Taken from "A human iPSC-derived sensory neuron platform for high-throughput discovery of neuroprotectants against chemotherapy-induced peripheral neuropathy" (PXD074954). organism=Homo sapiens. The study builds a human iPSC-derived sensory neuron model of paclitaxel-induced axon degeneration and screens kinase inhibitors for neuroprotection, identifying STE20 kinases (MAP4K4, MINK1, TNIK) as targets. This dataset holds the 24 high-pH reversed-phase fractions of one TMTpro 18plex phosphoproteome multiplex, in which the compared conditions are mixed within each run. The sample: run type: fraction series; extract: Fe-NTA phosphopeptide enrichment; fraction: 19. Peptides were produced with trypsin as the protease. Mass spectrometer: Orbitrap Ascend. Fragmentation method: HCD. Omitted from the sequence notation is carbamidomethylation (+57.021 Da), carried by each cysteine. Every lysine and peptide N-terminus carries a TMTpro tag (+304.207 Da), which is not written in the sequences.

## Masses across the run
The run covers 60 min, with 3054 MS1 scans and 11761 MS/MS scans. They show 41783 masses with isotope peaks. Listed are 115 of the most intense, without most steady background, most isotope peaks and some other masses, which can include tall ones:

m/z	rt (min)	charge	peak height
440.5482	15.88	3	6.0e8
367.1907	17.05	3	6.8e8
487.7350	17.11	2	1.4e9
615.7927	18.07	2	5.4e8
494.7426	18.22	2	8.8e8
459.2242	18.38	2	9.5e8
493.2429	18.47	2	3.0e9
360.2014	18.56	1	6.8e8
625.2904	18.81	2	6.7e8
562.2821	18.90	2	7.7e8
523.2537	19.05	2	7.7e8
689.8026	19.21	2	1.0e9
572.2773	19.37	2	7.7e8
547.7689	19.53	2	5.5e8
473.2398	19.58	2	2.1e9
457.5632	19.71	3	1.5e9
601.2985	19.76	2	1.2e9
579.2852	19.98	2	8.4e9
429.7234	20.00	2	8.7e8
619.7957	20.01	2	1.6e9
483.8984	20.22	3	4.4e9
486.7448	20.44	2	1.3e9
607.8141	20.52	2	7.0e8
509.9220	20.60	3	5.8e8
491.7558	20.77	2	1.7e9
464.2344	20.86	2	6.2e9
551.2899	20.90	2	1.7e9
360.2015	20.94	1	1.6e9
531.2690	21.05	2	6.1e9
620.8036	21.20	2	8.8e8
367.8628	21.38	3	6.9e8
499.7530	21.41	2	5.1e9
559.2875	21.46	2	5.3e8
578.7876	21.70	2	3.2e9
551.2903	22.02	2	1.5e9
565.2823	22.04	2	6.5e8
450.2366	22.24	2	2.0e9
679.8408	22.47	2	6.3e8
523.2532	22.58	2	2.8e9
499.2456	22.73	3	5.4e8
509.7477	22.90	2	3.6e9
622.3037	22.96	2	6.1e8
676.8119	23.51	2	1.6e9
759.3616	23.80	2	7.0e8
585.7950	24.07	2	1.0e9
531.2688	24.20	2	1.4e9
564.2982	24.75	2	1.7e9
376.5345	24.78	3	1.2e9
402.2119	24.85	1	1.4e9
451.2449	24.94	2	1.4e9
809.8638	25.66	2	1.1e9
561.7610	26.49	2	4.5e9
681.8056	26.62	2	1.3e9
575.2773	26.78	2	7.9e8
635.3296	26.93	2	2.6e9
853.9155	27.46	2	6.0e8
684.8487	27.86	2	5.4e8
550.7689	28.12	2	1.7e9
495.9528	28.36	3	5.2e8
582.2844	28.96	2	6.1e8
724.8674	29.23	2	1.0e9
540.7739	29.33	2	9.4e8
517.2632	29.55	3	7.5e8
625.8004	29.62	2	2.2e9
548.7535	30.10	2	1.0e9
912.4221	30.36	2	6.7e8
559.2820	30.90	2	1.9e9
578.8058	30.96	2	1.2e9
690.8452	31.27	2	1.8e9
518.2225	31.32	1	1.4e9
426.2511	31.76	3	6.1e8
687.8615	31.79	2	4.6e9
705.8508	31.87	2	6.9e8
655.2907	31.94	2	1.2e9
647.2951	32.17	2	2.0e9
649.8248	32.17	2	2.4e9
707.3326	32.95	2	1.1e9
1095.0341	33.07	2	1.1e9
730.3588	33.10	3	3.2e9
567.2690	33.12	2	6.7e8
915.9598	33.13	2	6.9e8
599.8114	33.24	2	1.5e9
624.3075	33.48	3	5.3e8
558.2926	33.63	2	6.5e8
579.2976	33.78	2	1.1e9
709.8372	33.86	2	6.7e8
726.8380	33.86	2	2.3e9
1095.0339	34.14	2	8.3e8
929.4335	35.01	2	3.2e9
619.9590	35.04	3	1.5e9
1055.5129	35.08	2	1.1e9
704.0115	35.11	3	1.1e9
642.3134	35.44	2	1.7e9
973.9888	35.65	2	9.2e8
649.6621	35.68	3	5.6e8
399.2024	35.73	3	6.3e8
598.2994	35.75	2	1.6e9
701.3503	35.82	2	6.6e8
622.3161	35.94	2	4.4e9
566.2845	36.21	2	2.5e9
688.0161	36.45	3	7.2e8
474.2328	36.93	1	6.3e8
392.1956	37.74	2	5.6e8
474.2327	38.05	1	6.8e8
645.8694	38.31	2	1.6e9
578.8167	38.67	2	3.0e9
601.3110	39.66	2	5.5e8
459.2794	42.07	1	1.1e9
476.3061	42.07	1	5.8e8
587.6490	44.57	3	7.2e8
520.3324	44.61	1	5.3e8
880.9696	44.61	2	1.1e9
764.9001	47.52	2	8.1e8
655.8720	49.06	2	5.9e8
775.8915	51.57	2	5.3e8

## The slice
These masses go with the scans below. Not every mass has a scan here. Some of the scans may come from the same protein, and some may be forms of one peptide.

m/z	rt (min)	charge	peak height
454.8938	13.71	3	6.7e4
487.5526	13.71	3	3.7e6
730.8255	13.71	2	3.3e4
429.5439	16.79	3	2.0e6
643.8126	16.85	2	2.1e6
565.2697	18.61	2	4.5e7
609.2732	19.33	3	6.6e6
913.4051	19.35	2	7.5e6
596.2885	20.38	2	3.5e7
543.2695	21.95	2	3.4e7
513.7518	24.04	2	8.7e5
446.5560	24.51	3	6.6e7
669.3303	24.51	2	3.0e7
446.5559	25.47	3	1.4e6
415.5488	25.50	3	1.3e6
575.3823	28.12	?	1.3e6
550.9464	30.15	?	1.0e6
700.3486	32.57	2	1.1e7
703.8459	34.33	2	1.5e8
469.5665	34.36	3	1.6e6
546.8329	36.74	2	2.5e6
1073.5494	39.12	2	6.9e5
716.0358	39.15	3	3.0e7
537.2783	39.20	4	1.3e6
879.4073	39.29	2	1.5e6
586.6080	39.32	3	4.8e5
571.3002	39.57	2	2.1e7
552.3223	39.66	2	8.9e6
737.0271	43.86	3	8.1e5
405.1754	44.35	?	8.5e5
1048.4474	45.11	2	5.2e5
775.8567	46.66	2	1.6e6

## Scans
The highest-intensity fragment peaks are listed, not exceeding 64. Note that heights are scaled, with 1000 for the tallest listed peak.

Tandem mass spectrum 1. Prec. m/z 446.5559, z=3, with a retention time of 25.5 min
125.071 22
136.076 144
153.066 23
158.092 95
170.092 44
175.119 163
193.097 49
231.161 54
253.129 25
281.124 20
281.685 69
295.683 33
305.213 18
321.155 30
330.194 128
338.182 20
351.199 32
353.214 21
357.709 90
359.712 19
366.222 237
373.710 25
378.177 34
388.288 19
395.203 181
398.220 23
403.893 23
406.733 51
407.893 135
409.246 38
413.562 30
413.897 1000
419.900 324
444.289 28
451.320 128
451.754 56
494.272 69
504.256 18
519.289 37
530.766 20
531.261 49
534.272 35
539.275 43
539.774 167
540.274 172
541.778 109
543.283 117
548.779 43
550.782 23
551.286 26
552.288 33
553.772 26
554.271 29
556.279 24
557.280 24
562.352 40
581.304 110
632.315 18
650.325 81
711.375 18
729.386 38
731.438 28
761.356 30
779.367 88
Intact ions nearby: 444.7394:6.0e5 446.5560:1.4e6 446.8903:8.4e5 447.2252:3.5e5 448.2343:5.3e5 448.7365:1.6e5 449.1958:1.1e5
Assignment: RES(ph)SVGYR (very high)
Protein: Ras and Rab interactor 1 (RIN1, Q13671)
Peak annotations: 136.08 = Y immonium | 158.09 = y1-NH3 | 175.12 = y1 | 231.16 = b1++ | 295.68 = b2++ | 305.21 = whole tag | 321.16 = y2-NH3 | 330.19 = b3-H3PO4++ | 338.18 = y2 | 373.71 = b4-H3PO4++ | 378.18 = y3-NH3 | 395.20 = y3 | 413.90 = prec-H3PO4+++ | 451.75 = b6-H3PO4++ | 494.27 = y4 | 581.30 = y5 | 650.33 = y6-H3PO4 | 779.37 = y7-H3PO4

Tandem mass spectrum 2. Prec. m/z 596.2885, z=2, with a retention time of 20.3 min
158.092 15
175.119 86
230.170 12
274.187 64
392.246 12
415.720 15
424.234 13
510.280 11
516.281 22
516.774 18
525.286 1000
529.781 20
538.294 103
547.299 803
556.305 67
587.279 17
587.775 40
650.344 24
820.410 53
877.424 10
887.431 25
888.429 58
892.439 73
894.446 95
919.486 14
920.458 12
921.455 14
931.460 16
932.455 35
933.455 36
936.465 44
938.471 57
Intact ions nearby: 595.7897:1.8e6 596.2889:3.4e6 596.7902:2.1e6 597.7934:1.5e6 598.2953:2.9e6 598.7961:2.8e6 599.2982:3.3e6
Assignment: SSGNTS(ph)VR (moderate); else SSGNT(ph)SVR (very low)
The fragments leave the site open.
Protein: Cilia- and flagella-associated protein 418 (CFAP418, Q96NL8)
Peak annotations for the first candidate: 158.09 = y1-NH3 | 175.12 = y1 | 274.19 = y2 | 392.25 = b1 | 547.30 = prec-H3PO4++ | 587.28 = prec-H2O++ | 587.78 = prec-NH3++ | 650.34 = b4 | 820.41 = b6-H3PO4 | 919.49 = b7-H3PO4

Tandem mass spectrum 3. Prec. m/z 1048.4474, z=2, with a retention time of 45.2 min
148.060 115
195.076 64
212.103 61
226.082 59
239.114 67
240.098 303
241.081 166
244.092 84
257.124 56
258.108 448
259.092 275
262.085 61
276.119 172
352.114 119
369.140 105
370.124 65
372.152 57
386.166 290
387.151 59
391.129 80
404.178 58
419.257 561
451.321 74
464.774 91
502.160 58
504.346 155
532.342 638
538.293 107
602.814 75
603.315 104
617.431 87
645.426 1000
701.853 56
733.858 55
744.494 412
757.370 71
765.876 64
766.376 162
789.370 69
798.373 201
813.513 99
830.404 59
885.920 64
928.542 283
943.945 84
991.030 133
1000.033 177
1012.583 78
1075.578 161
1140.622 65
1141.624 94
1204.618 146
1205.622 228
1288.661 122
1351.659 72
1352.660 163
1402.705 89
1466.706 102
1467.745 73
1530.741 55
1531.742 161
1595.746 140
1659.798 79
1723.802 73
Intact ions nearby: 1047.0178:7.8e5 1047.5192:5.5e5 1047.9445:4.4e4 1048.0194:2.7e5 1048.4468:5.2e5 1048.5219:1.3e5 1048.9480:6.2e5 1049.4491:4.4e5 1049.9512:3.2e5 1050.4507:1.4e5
Assignment: NILVS(ph)DM(ox)EM(ox)NEQQE (very high)
Protein: C-type mannose receptor 2 (MRC2, Q9UBG0)
Peak annotations: 148.06 = y1 | 226.08 = int NE-H2O | 244.09 = int NE | 257.12 = int QQ | 258.11 = y2-H2O | 259.09 = y2-NH3 | 262.09 = int M(ox)N | 276.12 = y2 | 372.15 = int NEQ | 386.17 = y3-H2O | 387.15 = y3-NH3 | 391.13 = int EM(ox)N | 404.18 = y3 | 419.26 = b1 | 504.35 = a2 | 532.34 = b2 | 617.43 = a3 | 645.43 = b3 | 744.49 = b4 | 813.51 = b5-H3PO4 | 928.54 = b6-H3PO4 | 1075.58 = b7-H3PO4 | 1204.62 = b8-H3PO4 | 1351.66 = b9-H3PO4

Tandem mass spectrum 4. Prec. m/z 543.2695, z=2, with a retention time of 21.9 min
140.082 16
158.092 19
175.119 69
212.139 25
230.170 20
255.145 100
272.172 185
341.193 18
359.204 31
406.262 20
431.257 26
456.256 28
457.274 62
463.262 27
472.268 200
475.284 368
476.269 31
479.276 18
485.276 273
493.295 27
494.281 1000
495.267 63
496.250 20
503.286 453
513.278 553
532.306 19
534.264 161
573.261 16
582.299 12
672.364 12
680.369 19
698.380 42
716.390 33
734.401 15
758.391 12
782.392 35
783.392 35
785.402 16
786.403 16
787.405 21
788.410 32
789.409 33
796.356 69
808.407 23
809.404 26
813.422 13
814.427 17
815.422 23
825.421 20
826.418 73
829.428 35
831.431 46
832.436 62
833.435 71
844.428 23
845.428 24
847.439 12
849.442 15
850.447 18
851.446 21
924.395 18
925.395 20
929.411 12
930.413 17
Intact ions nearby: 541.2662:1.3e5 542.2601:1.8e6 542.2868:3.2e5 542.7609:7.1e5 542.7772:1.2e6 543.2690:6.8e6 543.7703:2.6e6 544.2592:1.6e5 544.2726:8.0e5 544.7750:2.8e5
Assignment: TS(ph)PGSPR (very high)
Protein: Coiled-coil domain-containing protein 86 (CCDC86, Q9H6F5) (or a close relative)
Peak annotations: 158.09 = y1-NH3 | 175.12 = y1 | 255.15 = y2-NH3 | 272.17 = y2 | 341.19 = y3-H2O | 359.20 = y3 | 406.26 = b1 | 475.28 = b2-H3PO4 | 494.28 = prec-H3PO4++ | 495.27 = y5-H2O | 496.25 = y5-NH3 | 513.28 = y5 | 534.26 = prec-H2O++ | 573.26 = b2 | 582.30 = y6-H3PO4 | 716.39 = b5-H3PO4 | 796.36 = b5-H2O

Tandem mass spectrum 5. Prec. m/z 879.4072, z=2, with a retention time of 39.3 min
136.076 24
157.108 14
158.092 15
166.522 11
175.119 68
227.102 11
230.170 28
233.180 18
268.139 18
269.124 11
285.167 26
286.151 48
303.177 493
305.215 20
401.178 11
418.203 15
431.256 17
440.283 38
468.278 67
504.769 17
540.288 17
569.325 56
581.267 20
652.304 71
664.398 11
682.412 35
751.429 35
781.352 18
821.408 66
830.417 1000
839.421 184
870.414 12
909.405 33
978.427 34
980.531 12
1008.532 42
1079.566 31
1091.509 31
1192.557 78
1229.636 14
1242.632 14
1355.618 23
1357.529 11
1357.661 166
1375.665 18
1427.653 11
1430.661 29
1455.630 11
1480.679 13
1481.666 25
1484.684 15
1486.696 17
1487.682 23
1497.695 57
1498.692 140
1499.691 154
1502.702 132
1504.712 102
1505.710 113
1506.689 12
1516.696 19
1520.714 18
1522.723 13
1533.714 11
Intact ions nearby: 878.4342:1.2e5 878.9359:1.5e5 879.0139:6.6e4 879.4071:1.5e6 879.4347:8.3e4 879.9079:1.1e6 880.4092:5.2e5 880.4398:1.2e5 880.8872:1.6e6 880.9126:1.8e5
Assignment: YTIS(ph)QEAYDQR (very high)
Protein: Tubulin-folding cofactor B (TBCB, Q99426)
Peak annotations: 136.08 = Y immonium | 157.11 = y1-H2O | 158.09 = y1-NH3 | 175.12 = y1 | 285.17 = y2-H2O | 286.15 = y2-NH3 | 303.18 = y2 | 305.22 = whole tag | 401.18 = y3-NH3 | 418.20 = y3 | 440.28 = a1 | 468.28 = b1 | 569.33 = b2 | 581.27 = y4 | 652.30 = y5 | 664.40 = b3-H2O | 682.41 = b3 | 751.43 = b4-H3PO4 | 781.35 = y6 | 830.42 = prec-H3PO4++ | 909.41 = y7 | 978.43 = y8-H3PO4 | 1008.53 = b6-H3PO4 | 1079.57 = b7-H3PO4 | 1091.51 = y9-H3PO4 | 1192.56 = y10-H3PO4 | 1242.63 = b8-H3PO4 | 1357.66 = b9-H3PO4 | 1455.63 = b9

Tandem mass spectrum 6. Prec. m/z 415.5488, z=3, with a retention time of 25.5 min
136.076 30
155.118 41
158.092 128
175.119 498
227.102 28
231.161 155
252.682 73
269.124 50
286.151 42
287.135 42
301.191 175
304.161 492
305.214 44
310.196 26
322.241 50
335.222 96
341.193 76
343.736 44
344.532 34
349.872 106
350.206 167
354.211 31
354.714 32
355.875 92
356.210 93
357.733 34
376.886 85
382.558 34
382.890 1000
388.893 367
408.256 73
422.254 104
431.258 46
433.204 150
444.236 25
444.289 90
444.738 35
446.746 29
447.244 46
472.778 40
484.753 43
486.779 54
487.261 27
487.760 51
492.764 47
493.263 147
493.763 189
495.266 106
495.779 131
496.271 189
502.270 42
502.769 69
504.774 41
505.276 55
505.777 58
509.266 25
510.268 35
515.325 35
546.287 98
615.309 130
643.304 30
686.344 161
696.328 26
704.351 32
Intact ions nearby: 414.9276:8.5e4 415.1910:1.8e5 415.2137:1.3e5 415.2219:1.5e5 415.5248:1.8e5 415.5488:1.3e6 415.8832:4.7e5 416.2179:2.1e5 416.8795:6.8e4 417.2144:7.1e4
Assignment: RAS(ph)LEER (very high)
Protein: Peroxisome biogenesis factor 10 (PEX10, O60683)
Peak annotations: 158.09 = y1-NH3 | 175.12 = y1 | 231.16 = b1++ | 286.15 = y2-H2O | 287.14 = y2-NH3 | 301.19 = b3-H3PO4++ | 304.16 = y2 | 305.21 = whole tag | 357.73 = b4-H3PO4++ | 382.89 = prec-H3PO4+++ | 422.25 = b5-H3PO4++ | 433.20 = y3 | 486.78 = b6-H3PO4++ | 515.33 = b2-NH3 | 546.29 = y4 | 615.31 = y5-H3PO4 | 686.34 = y6-H3PO4

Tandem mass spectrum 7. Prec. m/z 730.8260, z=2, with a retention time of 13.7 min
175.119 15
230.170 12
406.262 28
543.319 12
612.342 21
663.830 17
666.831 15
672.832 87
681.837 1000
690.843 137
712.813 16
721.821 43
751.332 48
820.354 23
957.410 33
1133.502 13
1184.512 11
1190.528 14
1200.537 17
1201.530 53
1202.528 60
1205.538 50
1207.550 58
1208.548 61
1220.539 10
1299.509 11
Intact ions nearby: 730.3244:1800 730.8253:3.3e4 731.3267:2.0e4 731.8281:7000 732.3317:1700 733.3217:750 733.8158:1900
Assignment: THS(ph)GSSGGSGSR (high)
Protein: Abl interactor 1 (ABI1, Q8IZP0)
Peak annotations: 175.12 = y1 | 406.26 = b1 | 543.32 = b2 | 612.34 = b3-H3PO4 | 681.84 = prec-H3PO4++ | 721.82 = prec-H2O++ | 751.33 = y9 | 820.35 = y10-H3PO4 | 957.41 = y11-H3PO4

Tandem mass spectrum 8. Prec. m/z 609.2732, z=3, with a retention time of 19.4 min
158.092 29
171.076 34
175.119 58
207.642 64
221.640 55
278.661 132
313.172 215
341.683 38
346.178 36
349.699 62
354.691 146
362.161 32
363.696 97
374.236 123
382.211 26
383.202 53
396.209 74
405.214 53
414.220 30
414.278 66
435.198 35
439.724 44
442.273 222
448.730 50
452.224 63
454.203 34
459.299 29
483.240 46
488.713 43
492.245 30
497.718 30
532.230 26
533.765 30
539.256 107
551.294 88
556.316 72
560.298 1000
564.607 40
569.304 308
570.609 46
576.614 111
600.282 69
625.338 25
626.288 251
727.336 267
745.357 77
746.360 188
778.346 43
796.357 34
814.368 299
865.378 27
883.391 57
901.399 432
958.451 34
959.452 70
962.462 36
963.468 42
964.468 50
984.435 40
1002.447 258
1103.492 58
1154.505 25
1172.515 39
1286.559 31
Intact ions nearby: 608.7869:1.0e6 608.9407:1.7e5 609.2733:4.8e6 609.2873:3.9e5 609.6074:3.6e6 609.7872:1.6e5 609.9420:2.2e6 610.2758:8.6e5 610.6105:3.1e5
Assignment: HNS(ph)TTSSTSSGGYR (very high)
Protein: Abl interactor 1 (ABI1, Q8IZP0)
Peak annotations: 158.09 = y1-NH3 | 175.12 = y1 | 221.64 = b1++ | 278.66 = b2++ | 313.17 = b3-H3PO4++ | 362.16 = b3++ | 363.70 = b4-H3PO4++ | 414.22 = b5-H3PO4++ | 414.28 = a1 | 435.20 = y4-NH3 | 442.27 = b1 | 452.22 = y4 | 454.20 = b5-H2O++ | 497.72 = b6-H2O++ | 539.26 = y5 | 556.32 = b2 | 576.61 = prec-H3PO4+++ | 625.34 = b3-H3PO4 | 626.29 = y6 | 727.34 = y7 | 796.36 = y8-H2O | 814.37 = y8 | 883.39 = y9-H2O | 901.40 = y9 | 984.44 = y10-H2O | 1002.45 = y10 | 1103.49 = y11 | 1172.52 = y12-H3PO4 | 1286.56 = y13-H3PO4

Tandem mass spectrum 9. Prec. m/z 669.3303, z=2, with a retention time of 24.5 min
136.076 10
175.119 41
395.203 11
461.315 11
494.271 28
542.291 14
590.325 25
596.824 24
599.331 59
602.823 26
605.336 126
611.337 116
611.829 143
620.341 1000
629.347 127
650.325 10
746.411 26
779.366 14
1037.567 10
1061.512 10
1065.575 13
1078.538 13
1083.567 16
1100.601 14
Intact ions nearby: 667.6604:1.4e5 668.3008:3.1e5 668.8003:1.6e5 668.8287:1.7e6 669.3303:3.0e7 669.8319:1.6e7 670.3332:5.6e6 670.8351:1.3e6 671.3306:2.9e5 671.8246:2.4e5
Same neutral mass as scan 1, in a different charge state. A modification may sit on another residue here, which would move the fragments between the two sites. Shared peaks include that scan's y1, y3 and y4.
Assignment: RESS(ph)VGYR (low); else RES(ph)SVGYR (low)
The fragments leave the site open.
Protein: Ras and Rab interactor 1 (RIN1, Q13671)
Peak annotations for the first candidate: 136.08 = Y immonium | 175.12 = y1 | 395.20 = y3 | 461.32 = b1 | 494.27 = y4 | 620.34 = prec-H3PO4++ | 650.33 = y6-H3PO4 | 746.41 = b4-H3PO4 | 779.37 = y7-H3PO4 | 1065.58 = b7-H3PO4

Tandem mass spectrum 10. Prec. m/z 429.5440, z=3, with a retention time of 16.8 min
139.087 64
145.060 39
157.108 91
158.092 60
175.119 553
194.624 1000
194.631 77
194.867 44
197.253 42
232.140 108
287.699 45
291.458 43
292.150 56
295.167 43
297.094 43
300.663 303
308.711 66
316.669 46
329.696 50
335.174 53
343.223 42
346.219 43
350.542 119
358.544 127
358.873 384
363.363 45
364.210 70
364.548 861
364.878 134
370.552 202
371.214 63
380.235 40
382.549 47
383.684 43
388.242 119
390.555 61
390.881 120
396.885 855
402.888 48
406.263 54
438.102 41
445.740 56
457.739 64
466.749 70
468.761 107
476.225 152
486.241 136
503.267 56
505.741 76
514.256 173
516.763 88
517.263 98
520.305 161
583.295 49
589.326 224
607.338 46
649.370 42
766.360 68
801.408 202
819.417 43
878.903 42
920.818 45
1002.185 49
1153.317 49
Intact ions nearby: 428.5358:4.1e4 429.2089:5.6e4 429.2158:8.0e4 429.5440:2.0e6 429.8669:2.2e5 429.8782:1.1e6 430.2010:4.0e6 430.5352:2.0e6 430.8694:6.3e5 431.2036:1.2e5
Assignment: TNS(ph)PDGRR (very high)
Protein: Synaptotagmin-17 (SYT17, Q9BSW7)
Peak annotations: 157.11 = y1-H2O | 158.09 = y1-NH3 | 175.12 = y1 | 194.62 = y3++ | 292.15 = y5-NH3++ | 300.66 = y5++ | 335.17 = y6-H3PO4++ | 371.21 = y3-NH3 | 388.24 = y3 | 396.89 = prec-H3PO4+++ | 406.26 = b1 | 486.24 = y4-NH3 | 503.27 = y4 | 520.31 = b2 | 583.30 = y5-NH3 | 589.33 = b3-H3PO4 | 801.41 = b5-H3PO4

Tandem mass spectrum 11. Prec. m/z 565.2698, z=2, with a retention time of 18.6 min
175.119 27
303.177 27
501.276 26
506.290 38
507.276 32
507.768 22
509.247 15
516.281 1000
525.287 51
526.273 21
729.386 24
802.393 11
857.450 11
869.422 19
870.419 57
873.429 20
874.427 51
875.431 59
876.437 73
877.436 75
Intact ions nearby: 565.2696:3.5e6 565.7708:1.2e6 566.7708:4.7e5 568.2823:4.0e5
Assignment: SNPGS(ph)QR (high)
Protein: Kinesin-like protein KIF26B (KIF26B, Q2KJY2)
Peak annotations: 175.12 = y1 | 303.18 = y2 | 506.29 = b2 | 516.28 = prec-H3PO4++ | 526.27 = y5-H3PO4 | 729.39 = b5-H3PO4 | 857.45 = b6-H3PO4

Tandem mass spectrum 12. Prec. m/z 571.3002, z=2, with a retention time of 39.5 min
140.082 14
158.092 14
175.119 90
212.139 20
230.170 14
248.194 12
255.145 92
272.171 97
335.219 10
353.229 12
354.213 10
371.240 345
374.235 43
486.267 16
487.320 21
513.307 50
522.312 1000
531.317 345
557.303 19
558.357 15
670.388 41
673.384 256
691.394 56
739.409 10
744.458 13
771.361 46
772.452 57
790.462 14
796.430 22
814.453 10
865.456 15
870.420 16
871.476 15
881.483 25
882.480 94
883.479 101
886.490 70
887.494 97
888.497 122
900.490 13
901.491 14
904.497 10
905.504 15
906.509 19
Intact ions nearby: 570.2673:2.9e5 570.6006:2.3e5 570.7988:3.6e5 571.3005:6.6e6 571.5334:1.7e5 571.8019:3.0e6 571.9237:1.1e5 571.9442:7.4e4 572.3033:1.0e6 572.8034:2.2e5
Assignment: S(ph)LADVPR (very high)
Protein: Protein salvador homolog 1 (SAV1, Q9H4B6)
Peak annotations: 158.09 = y1-NH3 | 175.12 = y1 | 255.15 = y2-NH3 | 272.17 = y2 | 353.23 = y3-H2O | 354.21 = y3-NH3 | 371.24 = y3 | 486.27 = y4 | 487.32 = b2-H3PO4 | 522.31 = prec-H3PO4++ | 557.30 = y5 | 558.36 = b3-H3PO4 | 670.39 = y6 | 673.38 = b4-H3PO4 | 771.36 = b4 | 772.45 = b5-H3PO4 | 870.42 = b5

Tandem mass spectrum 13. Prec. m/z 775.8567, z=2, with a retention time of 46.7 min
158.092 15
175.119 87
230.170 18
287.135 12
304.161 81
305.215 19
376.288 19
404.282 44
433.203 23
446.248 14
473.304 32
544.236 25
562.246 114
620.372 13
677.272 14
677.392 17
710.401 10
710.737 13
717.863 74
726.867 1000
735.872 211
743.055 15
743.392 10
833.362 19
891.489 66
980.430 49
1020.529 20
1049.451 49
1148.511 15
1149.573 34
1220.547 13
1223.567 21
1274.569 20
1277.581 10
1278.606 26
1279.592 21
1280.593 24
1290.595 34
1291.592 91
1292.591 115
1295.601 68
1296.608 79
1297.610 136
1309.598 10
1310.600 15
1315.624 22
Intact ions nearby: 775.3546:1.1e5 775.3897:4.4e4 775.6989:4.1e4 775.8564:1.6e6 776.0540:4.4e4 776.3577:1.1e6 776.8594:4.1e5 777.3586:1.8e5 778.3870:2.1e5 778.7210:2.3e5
Assignment: VS(ph)FGVDEEER (very high)
Protein: MICOS complex subunit MIC25 (CHCHD6, Q9BRQ6)
Peak annotations: 158.09 = y1-NH3 | 175.12 = y1 | 287.14 = y2-NH3 | 304.16 = y2 | 305.22 = whole tag | 376.29 = a1 | 404.28 = b1 | 433.20 = y3 | 473.30 = b2-H3PO4 | 544.24 = y4-H2O | 562.25 = y4 | 620.37 = b3-H3PO4 | 677.27 = y5 | 677.39 = b4-H3PO4 | 726.87 = prec-H3PO4++ | 833.36 = y7 | 891.49 = b6-H3PO4 | 980.43 = y8 | 1020.53 = b7-H3PO4 | 1049.45 = y9-H3PO4 | 1149.57 = b8-H3PO4 | 1278.61 = b9-H3PO4

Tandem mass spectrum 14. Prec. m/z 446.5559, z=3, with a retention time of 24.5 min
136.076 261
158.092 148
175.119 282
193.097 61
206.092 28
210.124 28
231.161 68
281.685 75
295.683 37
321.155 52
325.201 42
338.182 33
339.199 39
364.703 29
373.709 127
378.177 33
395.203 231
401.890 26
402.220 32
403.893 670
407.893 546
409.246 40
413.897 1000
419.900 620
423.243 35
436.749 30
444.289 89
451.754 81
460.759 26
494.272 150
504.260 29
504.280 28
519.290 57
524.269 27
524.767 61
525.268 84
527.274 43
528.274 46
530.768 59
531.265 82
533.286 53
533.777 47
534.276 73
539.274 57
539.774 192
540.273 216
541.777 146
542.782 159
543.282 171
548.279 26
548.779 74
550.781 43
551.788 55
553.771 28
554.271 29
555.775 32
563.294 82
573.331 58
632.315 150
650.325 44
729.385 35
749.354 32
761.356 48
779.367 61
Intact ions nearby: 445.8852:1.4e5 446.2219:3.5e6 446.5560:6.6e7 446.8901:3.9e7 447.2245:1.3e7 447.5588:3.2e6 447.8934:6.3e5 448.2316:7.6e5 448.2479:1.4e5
Same precursor as scan 1. A modification may sit on another residue here, which would move the fragments between the two sites. The peaks in common include scan 1's b1++, b2++, y1, y2, y3 and y4.
Assignment: RESS(ph)VGYR (very high)
Protein: Ras and Rab interactor 1 (RIN1, Q13671)
Peak annotations: 136.08 = Y immonium | 158.09 = y1-NH3 | 175.12 = y1 | 231.16 = b1++ | 295.68 = b2++ | 321.16 = y2-NH3 | 338.18 = y2 | 339.20 = b3++ | 373.71 = b4-H3PO4++ | 378.18 = y3-NH3 | 395.20 = y3 | 413.90 = prec-H3PO4+++ | 423.24 = b5-H3PO4++ | 451.75 = b6-H3PO4++ | 494.27 = y4 | 533.29 = b7-H3PO4++ | 563.29 = y5-H3PO4 | 573.33 = b2-NH3 | 650.33 = y6-H3PO4 | 779.37 = y7-H3PO4

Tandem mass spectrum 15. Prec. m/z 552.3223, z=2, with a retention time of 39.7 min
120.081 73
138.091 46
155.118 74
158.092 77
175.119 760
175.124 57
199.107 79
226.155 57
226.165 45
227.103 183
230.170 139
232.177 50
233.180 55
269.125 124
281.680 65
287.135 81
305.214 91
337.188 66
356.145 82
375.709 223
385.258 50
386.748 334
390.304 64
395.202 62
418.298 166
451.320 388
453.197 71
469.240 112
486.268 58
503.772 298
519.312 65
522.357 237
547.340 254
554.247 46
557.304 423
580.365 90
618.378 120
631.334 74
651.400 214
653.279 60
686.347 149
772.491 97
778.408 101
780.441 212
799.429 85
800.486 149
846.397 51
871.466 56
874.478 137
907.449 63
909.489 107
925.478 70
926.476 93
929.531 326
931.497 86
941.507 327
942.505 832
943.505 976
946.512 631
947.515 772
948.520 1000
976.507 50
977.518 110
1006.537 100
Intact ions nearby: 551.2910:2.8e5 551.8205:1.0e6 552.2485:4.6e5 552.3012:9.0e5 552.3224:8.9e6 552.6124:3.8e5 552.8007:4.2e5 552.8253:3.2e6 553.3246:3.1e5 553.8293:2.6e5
Assignment: LEAS(-h2o)IER (moderate); else IEAS(-h2o)LER (very low)
The I/L forms fit the peaks equally well.
Protein: Guanine nucleotide-binding protein G(I)/G(S)/G(O) subunit gamma-12 (GNG12, Q9UBI6) (or a close relative)
Peak annotations for the first candidate: 158.09 = y1-NH3 | 175.12 = y1 | 287.14 = y2-NH3 | 305.21 = whole tag | 390.30 = a1 | 418.30 = b1 | 469.24 = y4-NH3 | 486.27 = y4 | 547.34 = b2 | 557.30 = y5 | 618.38 = b3 | 686.35 = y6 | 772.49 = a5 | 800.49 = b5 | 929.53 = b6

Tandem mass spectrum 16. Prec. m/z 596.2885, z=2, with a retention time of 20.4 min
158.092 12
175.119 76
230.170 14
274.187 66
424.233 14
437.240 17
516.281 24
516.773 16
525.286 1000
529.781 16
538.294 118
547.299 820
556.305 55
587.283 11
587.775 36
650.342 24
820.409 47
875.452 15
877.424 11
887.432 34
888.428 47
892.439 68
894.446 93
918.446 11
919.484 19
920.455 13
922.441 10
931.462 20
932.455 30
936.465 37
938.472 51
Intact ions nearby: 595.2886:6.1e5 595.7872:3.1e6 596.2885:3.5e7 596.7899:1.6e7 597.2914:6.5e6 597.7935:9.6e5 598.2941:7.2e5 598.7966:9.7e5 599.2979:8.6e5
Assignment: SSGNTS(ph)VR (moderate); else SSGNT(ph)SVR (very low)
The fragments leave the site open.
Protein: Cilia- and flagella-associated protein 418 (CFAP418, Q96NL8)
Peak annotations for the first candidate: 158.09 = y1-NH3 | 175.12 = y1 | 274.19 = y2 | 547.30 = prec-H3PO4++ | 587.28 = prec-H2O++ | 587.78 = prec-NH3++ | 650.34 = b4 | 820.41 = b6-H3PO4 | 919.48 = b7-H3PO4

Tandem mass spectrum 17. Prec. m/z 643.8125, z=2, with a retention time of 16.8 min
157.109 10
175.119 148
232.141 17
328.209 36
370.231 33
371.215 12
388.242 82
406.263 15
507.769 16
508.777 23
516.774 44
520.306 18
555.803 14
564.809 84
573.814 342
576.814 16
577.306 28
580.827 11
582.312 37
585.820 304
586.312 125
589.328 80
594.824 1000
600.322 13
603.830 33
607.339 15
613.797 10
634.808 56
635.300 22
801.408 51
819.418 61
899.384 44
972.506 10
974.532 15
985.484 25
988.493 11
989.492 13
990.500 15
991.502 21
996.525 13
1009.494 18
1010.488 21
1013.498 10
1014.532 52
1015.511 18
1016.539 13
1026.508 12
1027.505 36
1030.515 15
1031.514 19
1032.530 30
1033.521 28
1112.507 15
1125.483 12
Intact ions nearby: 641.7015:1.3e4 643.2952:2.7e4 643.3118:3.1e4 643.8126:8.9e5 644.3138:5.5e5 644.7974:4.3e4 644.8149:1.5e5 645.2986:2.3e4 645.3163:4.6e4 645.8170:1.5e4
The same neutral mass as scan 10, at another charge and at about the same time. Recurring here: that scan's b1, b2, y1 and y3.
Assignment: TNS(ph)PDGRR (very high)
Protein: Synaptotagmin-17 (SYT17, Q9BSW7)
Peak annotations: 157.11 = y1-H2O | 175.12 = y1 | 370.23 = y3-H2O | 371.22 = y3-NH3 | 388.24 = y3 | 406.26 = b1 | 507.77 = b7-H3PO4++ | 520.31 = b2 | 582.31 = y5-H2O | 589.33 = b3-H3PO4 | 594.82 = prec-H3PO4++ | 600.32 = y5 | 634.81 = prec-H2O++ | 635.30 = prec-NH3++ | 801.41 = b5-H3PO4 | 899.38 = b5 | 1014.53 = b7-H3PO4 | 1112.51 = b7

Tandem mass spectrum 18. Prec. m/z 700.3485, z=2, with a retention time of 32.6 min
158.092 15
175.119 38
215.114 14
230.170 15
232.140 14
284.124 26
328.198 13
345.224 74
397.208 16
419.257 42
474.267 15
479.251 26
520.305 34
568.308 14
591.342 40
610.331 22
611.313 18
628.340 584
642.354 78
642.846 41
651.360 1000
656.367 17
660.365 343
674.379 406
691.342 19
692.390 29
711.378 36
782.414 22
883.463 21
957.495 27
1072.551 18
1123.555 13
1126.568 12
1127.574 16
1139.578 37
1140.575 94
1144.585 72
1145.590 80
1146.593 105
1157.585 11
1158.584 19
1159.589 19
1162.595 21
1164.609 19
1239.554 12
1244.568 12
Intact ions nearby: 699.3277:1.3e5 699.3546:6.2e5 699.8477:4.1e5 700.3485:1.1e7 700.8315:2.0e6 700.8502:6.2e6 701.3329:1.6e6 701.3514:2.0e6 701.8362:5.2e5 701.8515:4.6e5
Assignment: NTAT(ph)PGELGR (very high)
Protein: Katanin-interacting protein (KATNIP, O60303)
Peak annotations: 158.09 = y1-NH3 | 175.12 = y1 | 215.11 = y2-NH3 | 232.14 = y2 | 284.12 = int PGE | 328.20 = y3-NH3 | 345.22 = y3 | 397.21 = int PGEL | 419.26 = b1 | 474.27 = y4 | 520.31 = b2 | 591.34 = b3 | 610.33 = y6-H2O | 611.31 = y6-NH3 | 628.34 = y6 | 651.36 = prec-H3PO4++ | 674.38 = b4-H3PO4 | 691.34 = prec-H2O++ | 711.38 = y7-H3PO4 | 782.41 = y8-H3PO4 | 883.46 = y9-H3PO4 | 957.50 = b7-H3PO4

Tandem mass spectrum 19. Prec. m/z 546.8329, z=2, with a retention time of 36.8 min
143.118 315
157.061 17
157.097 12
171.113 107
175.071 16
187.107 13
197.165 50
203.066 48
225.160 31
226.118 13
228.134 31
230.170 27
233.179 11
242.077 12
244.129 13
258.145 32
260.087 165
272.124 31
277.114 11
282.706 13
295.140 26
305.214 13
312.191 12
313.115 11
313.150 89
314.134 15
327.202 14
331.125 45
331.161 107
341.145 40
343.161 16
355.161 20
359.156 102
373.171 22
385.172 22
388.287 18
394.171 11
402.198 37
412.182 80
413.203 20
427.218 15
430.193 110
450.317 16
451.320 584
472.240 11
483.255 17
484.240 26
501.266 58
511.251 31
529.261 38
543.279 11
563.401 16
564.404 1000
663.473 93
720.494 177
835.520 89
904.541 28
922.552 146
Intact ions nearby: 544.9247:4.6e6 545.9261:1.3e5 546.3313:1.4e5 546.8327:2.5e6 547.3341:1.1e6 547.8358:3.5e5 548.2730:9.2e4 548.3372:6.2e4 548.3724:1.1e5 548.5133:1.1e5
Assignment: no confident match

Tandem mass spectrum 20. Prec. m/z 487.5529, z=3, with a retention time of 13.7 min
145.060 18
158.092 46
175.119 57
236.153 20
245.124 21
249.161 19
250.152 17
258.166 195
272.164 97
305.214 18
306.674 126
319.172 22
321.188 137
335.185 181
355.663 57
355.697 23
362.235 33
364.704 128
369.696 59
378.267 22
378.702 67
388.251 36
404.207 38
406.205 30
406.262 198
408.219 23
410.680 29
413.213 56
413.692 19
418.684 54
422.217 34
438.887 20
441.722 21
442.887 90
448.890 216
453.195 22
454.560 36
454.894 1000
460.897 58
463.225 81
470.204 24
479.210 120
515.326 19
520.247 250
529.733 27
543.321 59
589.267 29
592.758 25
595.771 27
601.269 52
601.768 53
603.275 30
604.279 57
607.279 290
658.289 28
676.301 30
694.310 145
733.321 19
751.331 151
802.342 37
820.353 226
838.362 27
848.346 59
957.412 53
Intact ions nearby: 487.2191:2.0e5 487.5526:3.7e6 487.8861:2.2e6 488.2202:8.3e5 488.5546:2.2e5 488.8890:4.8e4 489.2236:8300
The same neutral mass as scan 7, in a different charge state and at about the same time. Shared peaks include that scan's b1, b2, y1 and y9.
Assignment: THS(ph)GSSGGSGSR (very high)
Protein: Abl interactor 1 (ABI1, Q8IZP0)
Peak annotations: 145.06 = int GS | 158.09 = y1-NH3 | 175.12 = y1 | 245.12 = y2-NH3 | 272.16 = b2++ | 305.21 = whole tag | 306.67 = b3-H3PO4++ | 319.17 = y3 | 335.19 = b4-H3PO4++ | 355.66 = b3++ | 378.27 = a1 | 378.70 = b5-H3PO4++ | 406.21 = y4 | 406.26 = b1 | 410.68 = y10-H3PO4++ | 418.68 = b5-H2O++ | 422.22 = b6-H3PO4++ | 454.89 = prec-H3PO4+++ | 463.23 = y5 | 479.21 = y11-H3PO4++ | 515.33 = a2 | 520.25 = y6 | 543.32 = b2 | 589.27 = y7-H2O | 607.28 = y7 | 676.30 = y8-H2O | 694.31 = y8 | 733.32 = y9-H2O | 751.33 = y9 | 820.35 = y10-H3PO4 | 957.41 = y11-H3PO4

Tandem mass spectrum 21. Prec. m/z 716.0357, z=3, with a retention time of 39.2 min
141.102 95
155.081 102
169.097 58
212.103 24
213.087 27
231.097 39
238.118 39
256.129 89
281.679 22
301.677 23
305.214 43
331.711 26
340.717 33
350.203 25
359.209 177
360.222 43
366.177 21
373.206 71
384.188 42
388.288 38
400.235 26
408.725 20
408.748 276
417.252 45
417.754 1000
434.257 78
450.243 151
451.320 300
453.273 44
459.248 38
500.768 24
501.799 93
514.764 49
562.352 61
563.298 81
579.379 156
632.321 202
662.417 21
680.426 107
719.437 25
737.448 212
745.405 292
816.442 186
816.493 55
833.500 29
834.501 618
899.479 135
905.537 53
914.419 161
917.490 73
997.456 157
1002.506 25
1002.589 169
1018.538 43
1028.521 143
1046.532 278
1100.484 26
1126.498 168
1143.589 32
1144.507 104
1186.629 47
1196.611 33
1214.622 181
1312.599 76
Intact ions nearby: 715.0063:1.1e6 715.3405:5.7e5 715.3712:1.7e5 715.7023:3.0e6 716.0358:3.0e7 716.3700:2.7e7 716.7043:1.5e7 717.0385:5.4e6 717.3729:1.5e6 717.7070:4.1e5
Assignment: EES(ph)LATEPAPGTQK (very high)
Protein: Isoform 6 of PALM2-AKAP2 fusion protein (PALM2AKAP2, Q9Y2D5-8) (or a close relative)
Peak annotations: 141.10 = int PA-CO | 155.08 = int PG | 169.10 = int PA | 213.09 = int TE-H2O | 231.10 = int TE | 238.12 = int PGT-H2O | 256.13 = int PGT | 281.68 = y2-NH3++ | 305.21 = whole tag | 331.71 = y3-H2O++ | 340.72 = y3++ | 360.22 = y4-H2O++ | 384.19 = int PGTQ | 408.75 = y5-H2O++ | 417.75 = y5++ | 434.26 = b1 | 451.32 = y1 | 453.27 = y6++ | 501.80 = y7++ | 562.35 = y2-NH3 | 563.30 = b2 | 579.38 = y2 | 632.32 = b3-H3PO4 | 662.42 = y3-H2O | 680.43 = y3 | 719.44 = y4-H2O | 737.45 = y4 | 745.41 = b4-H3PO4 | 816.44 = b5-H3PO4 | 816.49 = y5-H2O | 834.50 = y5 | 905.54 = y6 | 914.42 = b5 | 917.49 = b6-H3PO4 | 997.46 = b6-H2O | 1002.59 = y7 | 1046.53 = b7-H3PO4 | 1126.50 = b7-H2O | 1143.59 = b8-H3PO4 | 1144.51 = b7 | 1214.62 = b9-H3PO4 | 1312.60 = b9

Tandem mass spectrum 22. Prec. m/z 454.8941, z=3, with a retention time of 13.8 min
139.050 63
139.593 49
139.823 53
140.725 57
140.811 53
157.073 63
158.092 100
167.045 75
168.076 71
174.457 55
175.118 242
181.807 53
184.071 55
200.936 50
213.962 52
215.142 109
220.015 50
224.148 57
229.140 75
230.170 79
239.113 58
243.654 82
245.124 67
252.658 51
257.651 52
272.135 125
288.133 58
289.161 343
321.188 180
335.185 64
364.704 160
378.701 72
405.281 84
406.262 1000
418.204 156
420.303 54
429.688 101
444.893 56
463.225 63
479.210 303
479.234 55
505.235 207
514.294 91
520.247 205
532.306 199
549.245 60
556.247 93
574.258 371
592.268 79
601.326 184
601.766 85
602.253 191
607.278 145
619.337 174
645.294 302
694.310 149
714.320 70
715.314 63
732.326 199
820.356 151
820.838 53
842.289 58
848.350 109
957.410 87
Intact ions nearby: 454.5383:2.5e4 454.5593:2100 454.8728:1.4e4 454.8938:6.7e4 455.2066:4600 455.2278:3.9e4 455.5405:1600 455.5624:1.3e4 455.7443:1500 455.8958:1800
Compared with scan 20, this peptide measures about 97.98 Da lighter. Shared peaks include that scan's b1, y1, y5, y6, y7 and y8.
Assignment: THS(-h2o)GSSGGSGSR (high)
Protein: Abl interactor 1 (ABI1, Q8IZP0)
Peak annotations: 158.09 = y1-NH3 | 175.12 = y1 | 245.12 = y2-NH3 | 335.19 = b4++ | 378.70 = b5++ | 406.26 = b1 | 463.23 = y5 | 479.21 = y11++ | 479.23 = b8++ | 520.25 = y6 | 607.28 = y7 | 694.31 = y8 | 820.36 = y10 | 957.41 = y11

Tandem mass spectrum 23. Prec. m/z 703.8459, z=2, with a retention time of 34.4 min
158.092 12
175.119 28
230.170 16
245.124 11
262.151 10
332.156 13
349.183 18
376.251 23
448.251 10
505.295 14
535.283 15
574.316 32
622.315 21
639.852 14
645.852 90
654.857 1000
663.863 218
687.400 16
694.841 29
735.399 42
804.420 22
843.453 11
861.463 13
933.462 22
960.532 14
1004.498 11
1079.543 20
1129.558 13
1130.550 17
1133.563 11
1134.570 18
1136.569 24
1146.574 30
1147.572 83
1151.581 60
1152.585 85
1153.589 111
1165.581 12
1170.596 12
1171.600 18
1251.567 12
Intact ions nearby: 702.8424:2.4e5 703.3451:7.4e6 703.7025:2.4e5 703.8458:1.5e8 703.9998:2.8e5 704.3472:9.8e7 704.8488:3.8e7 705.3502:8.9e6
Assignment: AES(ph)LSSVSSR (very high)
Protein: Kinesin-like protein KIF26B (KIF26B, Q2KJY2)
Peak annotations: 158.09 = y1-NH3 | 175.12 = y1 | 245.12 = y2-NH3 | 262.15 = y2 | 332.16 = y3-NH3 | 349.18 = y3 | 376.25 = b1 | 448.25 = y4 | 505.30 = b2 | 535.28 = y5 | 574.32 = b3-H3PO4 | 622.32 = y6 | 654.86 = prec-H3PO4++ | 687.40 = b4-H3PO4 | 694.84 = prec-H2O++ | 735.40 = y7 | 804.42 = y8-H3PO4 | 861.46 = b6-H3PO4 | 933.46 = y9-H3PO4 | 960.53 = b7-H3PO4

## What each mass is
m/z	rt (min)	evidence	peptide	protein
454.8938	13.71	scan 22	THS(-h2o)GSSGGSGSR	ABI1
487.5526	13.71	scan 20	THS(ph)GSSGGSGSR	ABI1
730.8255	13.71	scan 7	THS(ph)GSSGGSGSR	ABI1
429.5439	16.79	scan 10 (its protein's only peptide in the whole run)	TNS(ph)PDGRR	SYT17 (rests on one peptide)
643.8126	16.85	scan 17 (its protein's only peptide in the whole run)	TNS(ph)PDGRR	SYT17 (rests on one peptide)
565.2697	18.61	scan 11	SNPGS(ph)QR	KIF26B
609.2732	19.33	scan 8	HNS(ph)TTSSTSSGGYR	ABI1
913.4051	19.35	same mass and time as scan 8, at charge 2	HNS(ph)TTSSTSSGGYR	ABI1
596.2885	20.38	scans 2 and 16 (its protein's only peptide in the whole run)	SSGNTS(ph)VR (site uncertain)	CFAP418 (rests on one peptide)
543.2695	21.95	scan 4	TS(ph)PGSPR	CCDC86 (or a close relative)
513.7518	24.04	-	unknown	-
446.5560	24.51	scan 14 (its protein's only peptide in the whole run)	RESS(ph)VGYR	RIN1 (rests on one peptide)
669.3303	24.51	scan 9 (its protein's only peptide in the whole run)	RESS(ph)VGYR (site uncertain)	RIN1 (rests on one peptide)
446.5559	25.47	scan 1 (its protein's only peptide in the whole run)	RES(ph)SVGYR	RIN1 (rests on one peptide)
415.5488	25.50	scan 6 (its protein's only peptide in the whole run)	RAS(ph)LEER	PEX10 (rests on one peptide)
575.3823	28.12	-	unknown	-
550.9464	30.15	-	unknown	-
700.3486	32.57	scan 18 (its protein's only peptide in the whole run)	NTAT(ph)PGELGR	KATNIP (rests on one peptide)
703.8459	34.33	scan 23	AES(ph)LSSVSSR	KIF26B
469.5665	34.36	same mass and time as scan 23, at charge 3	AES(ph)LSSVSSR	KIF26B
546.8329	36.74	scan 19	unknown	-
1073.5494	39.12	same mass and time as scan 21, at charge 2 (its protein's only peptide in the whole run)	EES(ph)LATEPAPGTQK	PALM2AKAP2 (or a close relative) (rests on one peptide)
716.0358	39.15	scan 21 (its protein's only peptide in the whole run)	EES(ph)LATEPAPGTQK	PALM2AKAP2 (or a close relative) (rests on one peptide)
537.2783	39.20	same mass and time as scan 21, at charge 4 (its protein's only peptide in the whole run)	EES(ph)LATEPAPGTQK	PALM2AKAP2 (or a close relative) (rests on one peptide)
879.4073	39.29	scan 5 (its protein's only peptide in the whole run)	YTIS(ph)QEAYDQR	TBCB (rests on one peptide)
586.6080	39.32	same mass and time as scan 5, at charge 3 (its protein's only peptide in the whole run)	YTIS(ph)QEAYDQR	TBCB (rests on one peptide)
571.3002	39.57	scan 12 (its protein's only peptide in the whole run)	S(ph)LADVPR	SAV1 (rests on one peptide)
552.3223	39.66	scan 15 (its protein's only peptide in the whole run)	LEAS(-h2o)IER (I or L uncertain)	GNG12 (or a close relative) (rests on one peptide)
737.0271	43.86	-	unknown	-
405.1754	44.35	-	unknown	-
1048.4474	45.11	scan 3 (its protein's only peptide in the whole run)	NILVS(ph)DM(ox)EM(ox)NEQQE	MRC2 (rests on one peptide)
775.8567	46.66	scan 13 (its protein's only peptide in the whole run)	VS(ph)FGVDEEER	CHCHD6 (rests on one peptide)

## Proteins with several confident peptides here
- Scans 7, 8, 20 and 22: 2 peptides of Abl interactor 1 (ABI1, Q8IZP0). These scans cover residues 238-249 and 321-334 of its 508 residues.
- Scans 11 and 23: 2 peptides of Kinesin-like protein KIF26B (KIF26B, Q2KJY2). These scans cover residues 1685-1694 and 1939-1945 of its 2108 residues.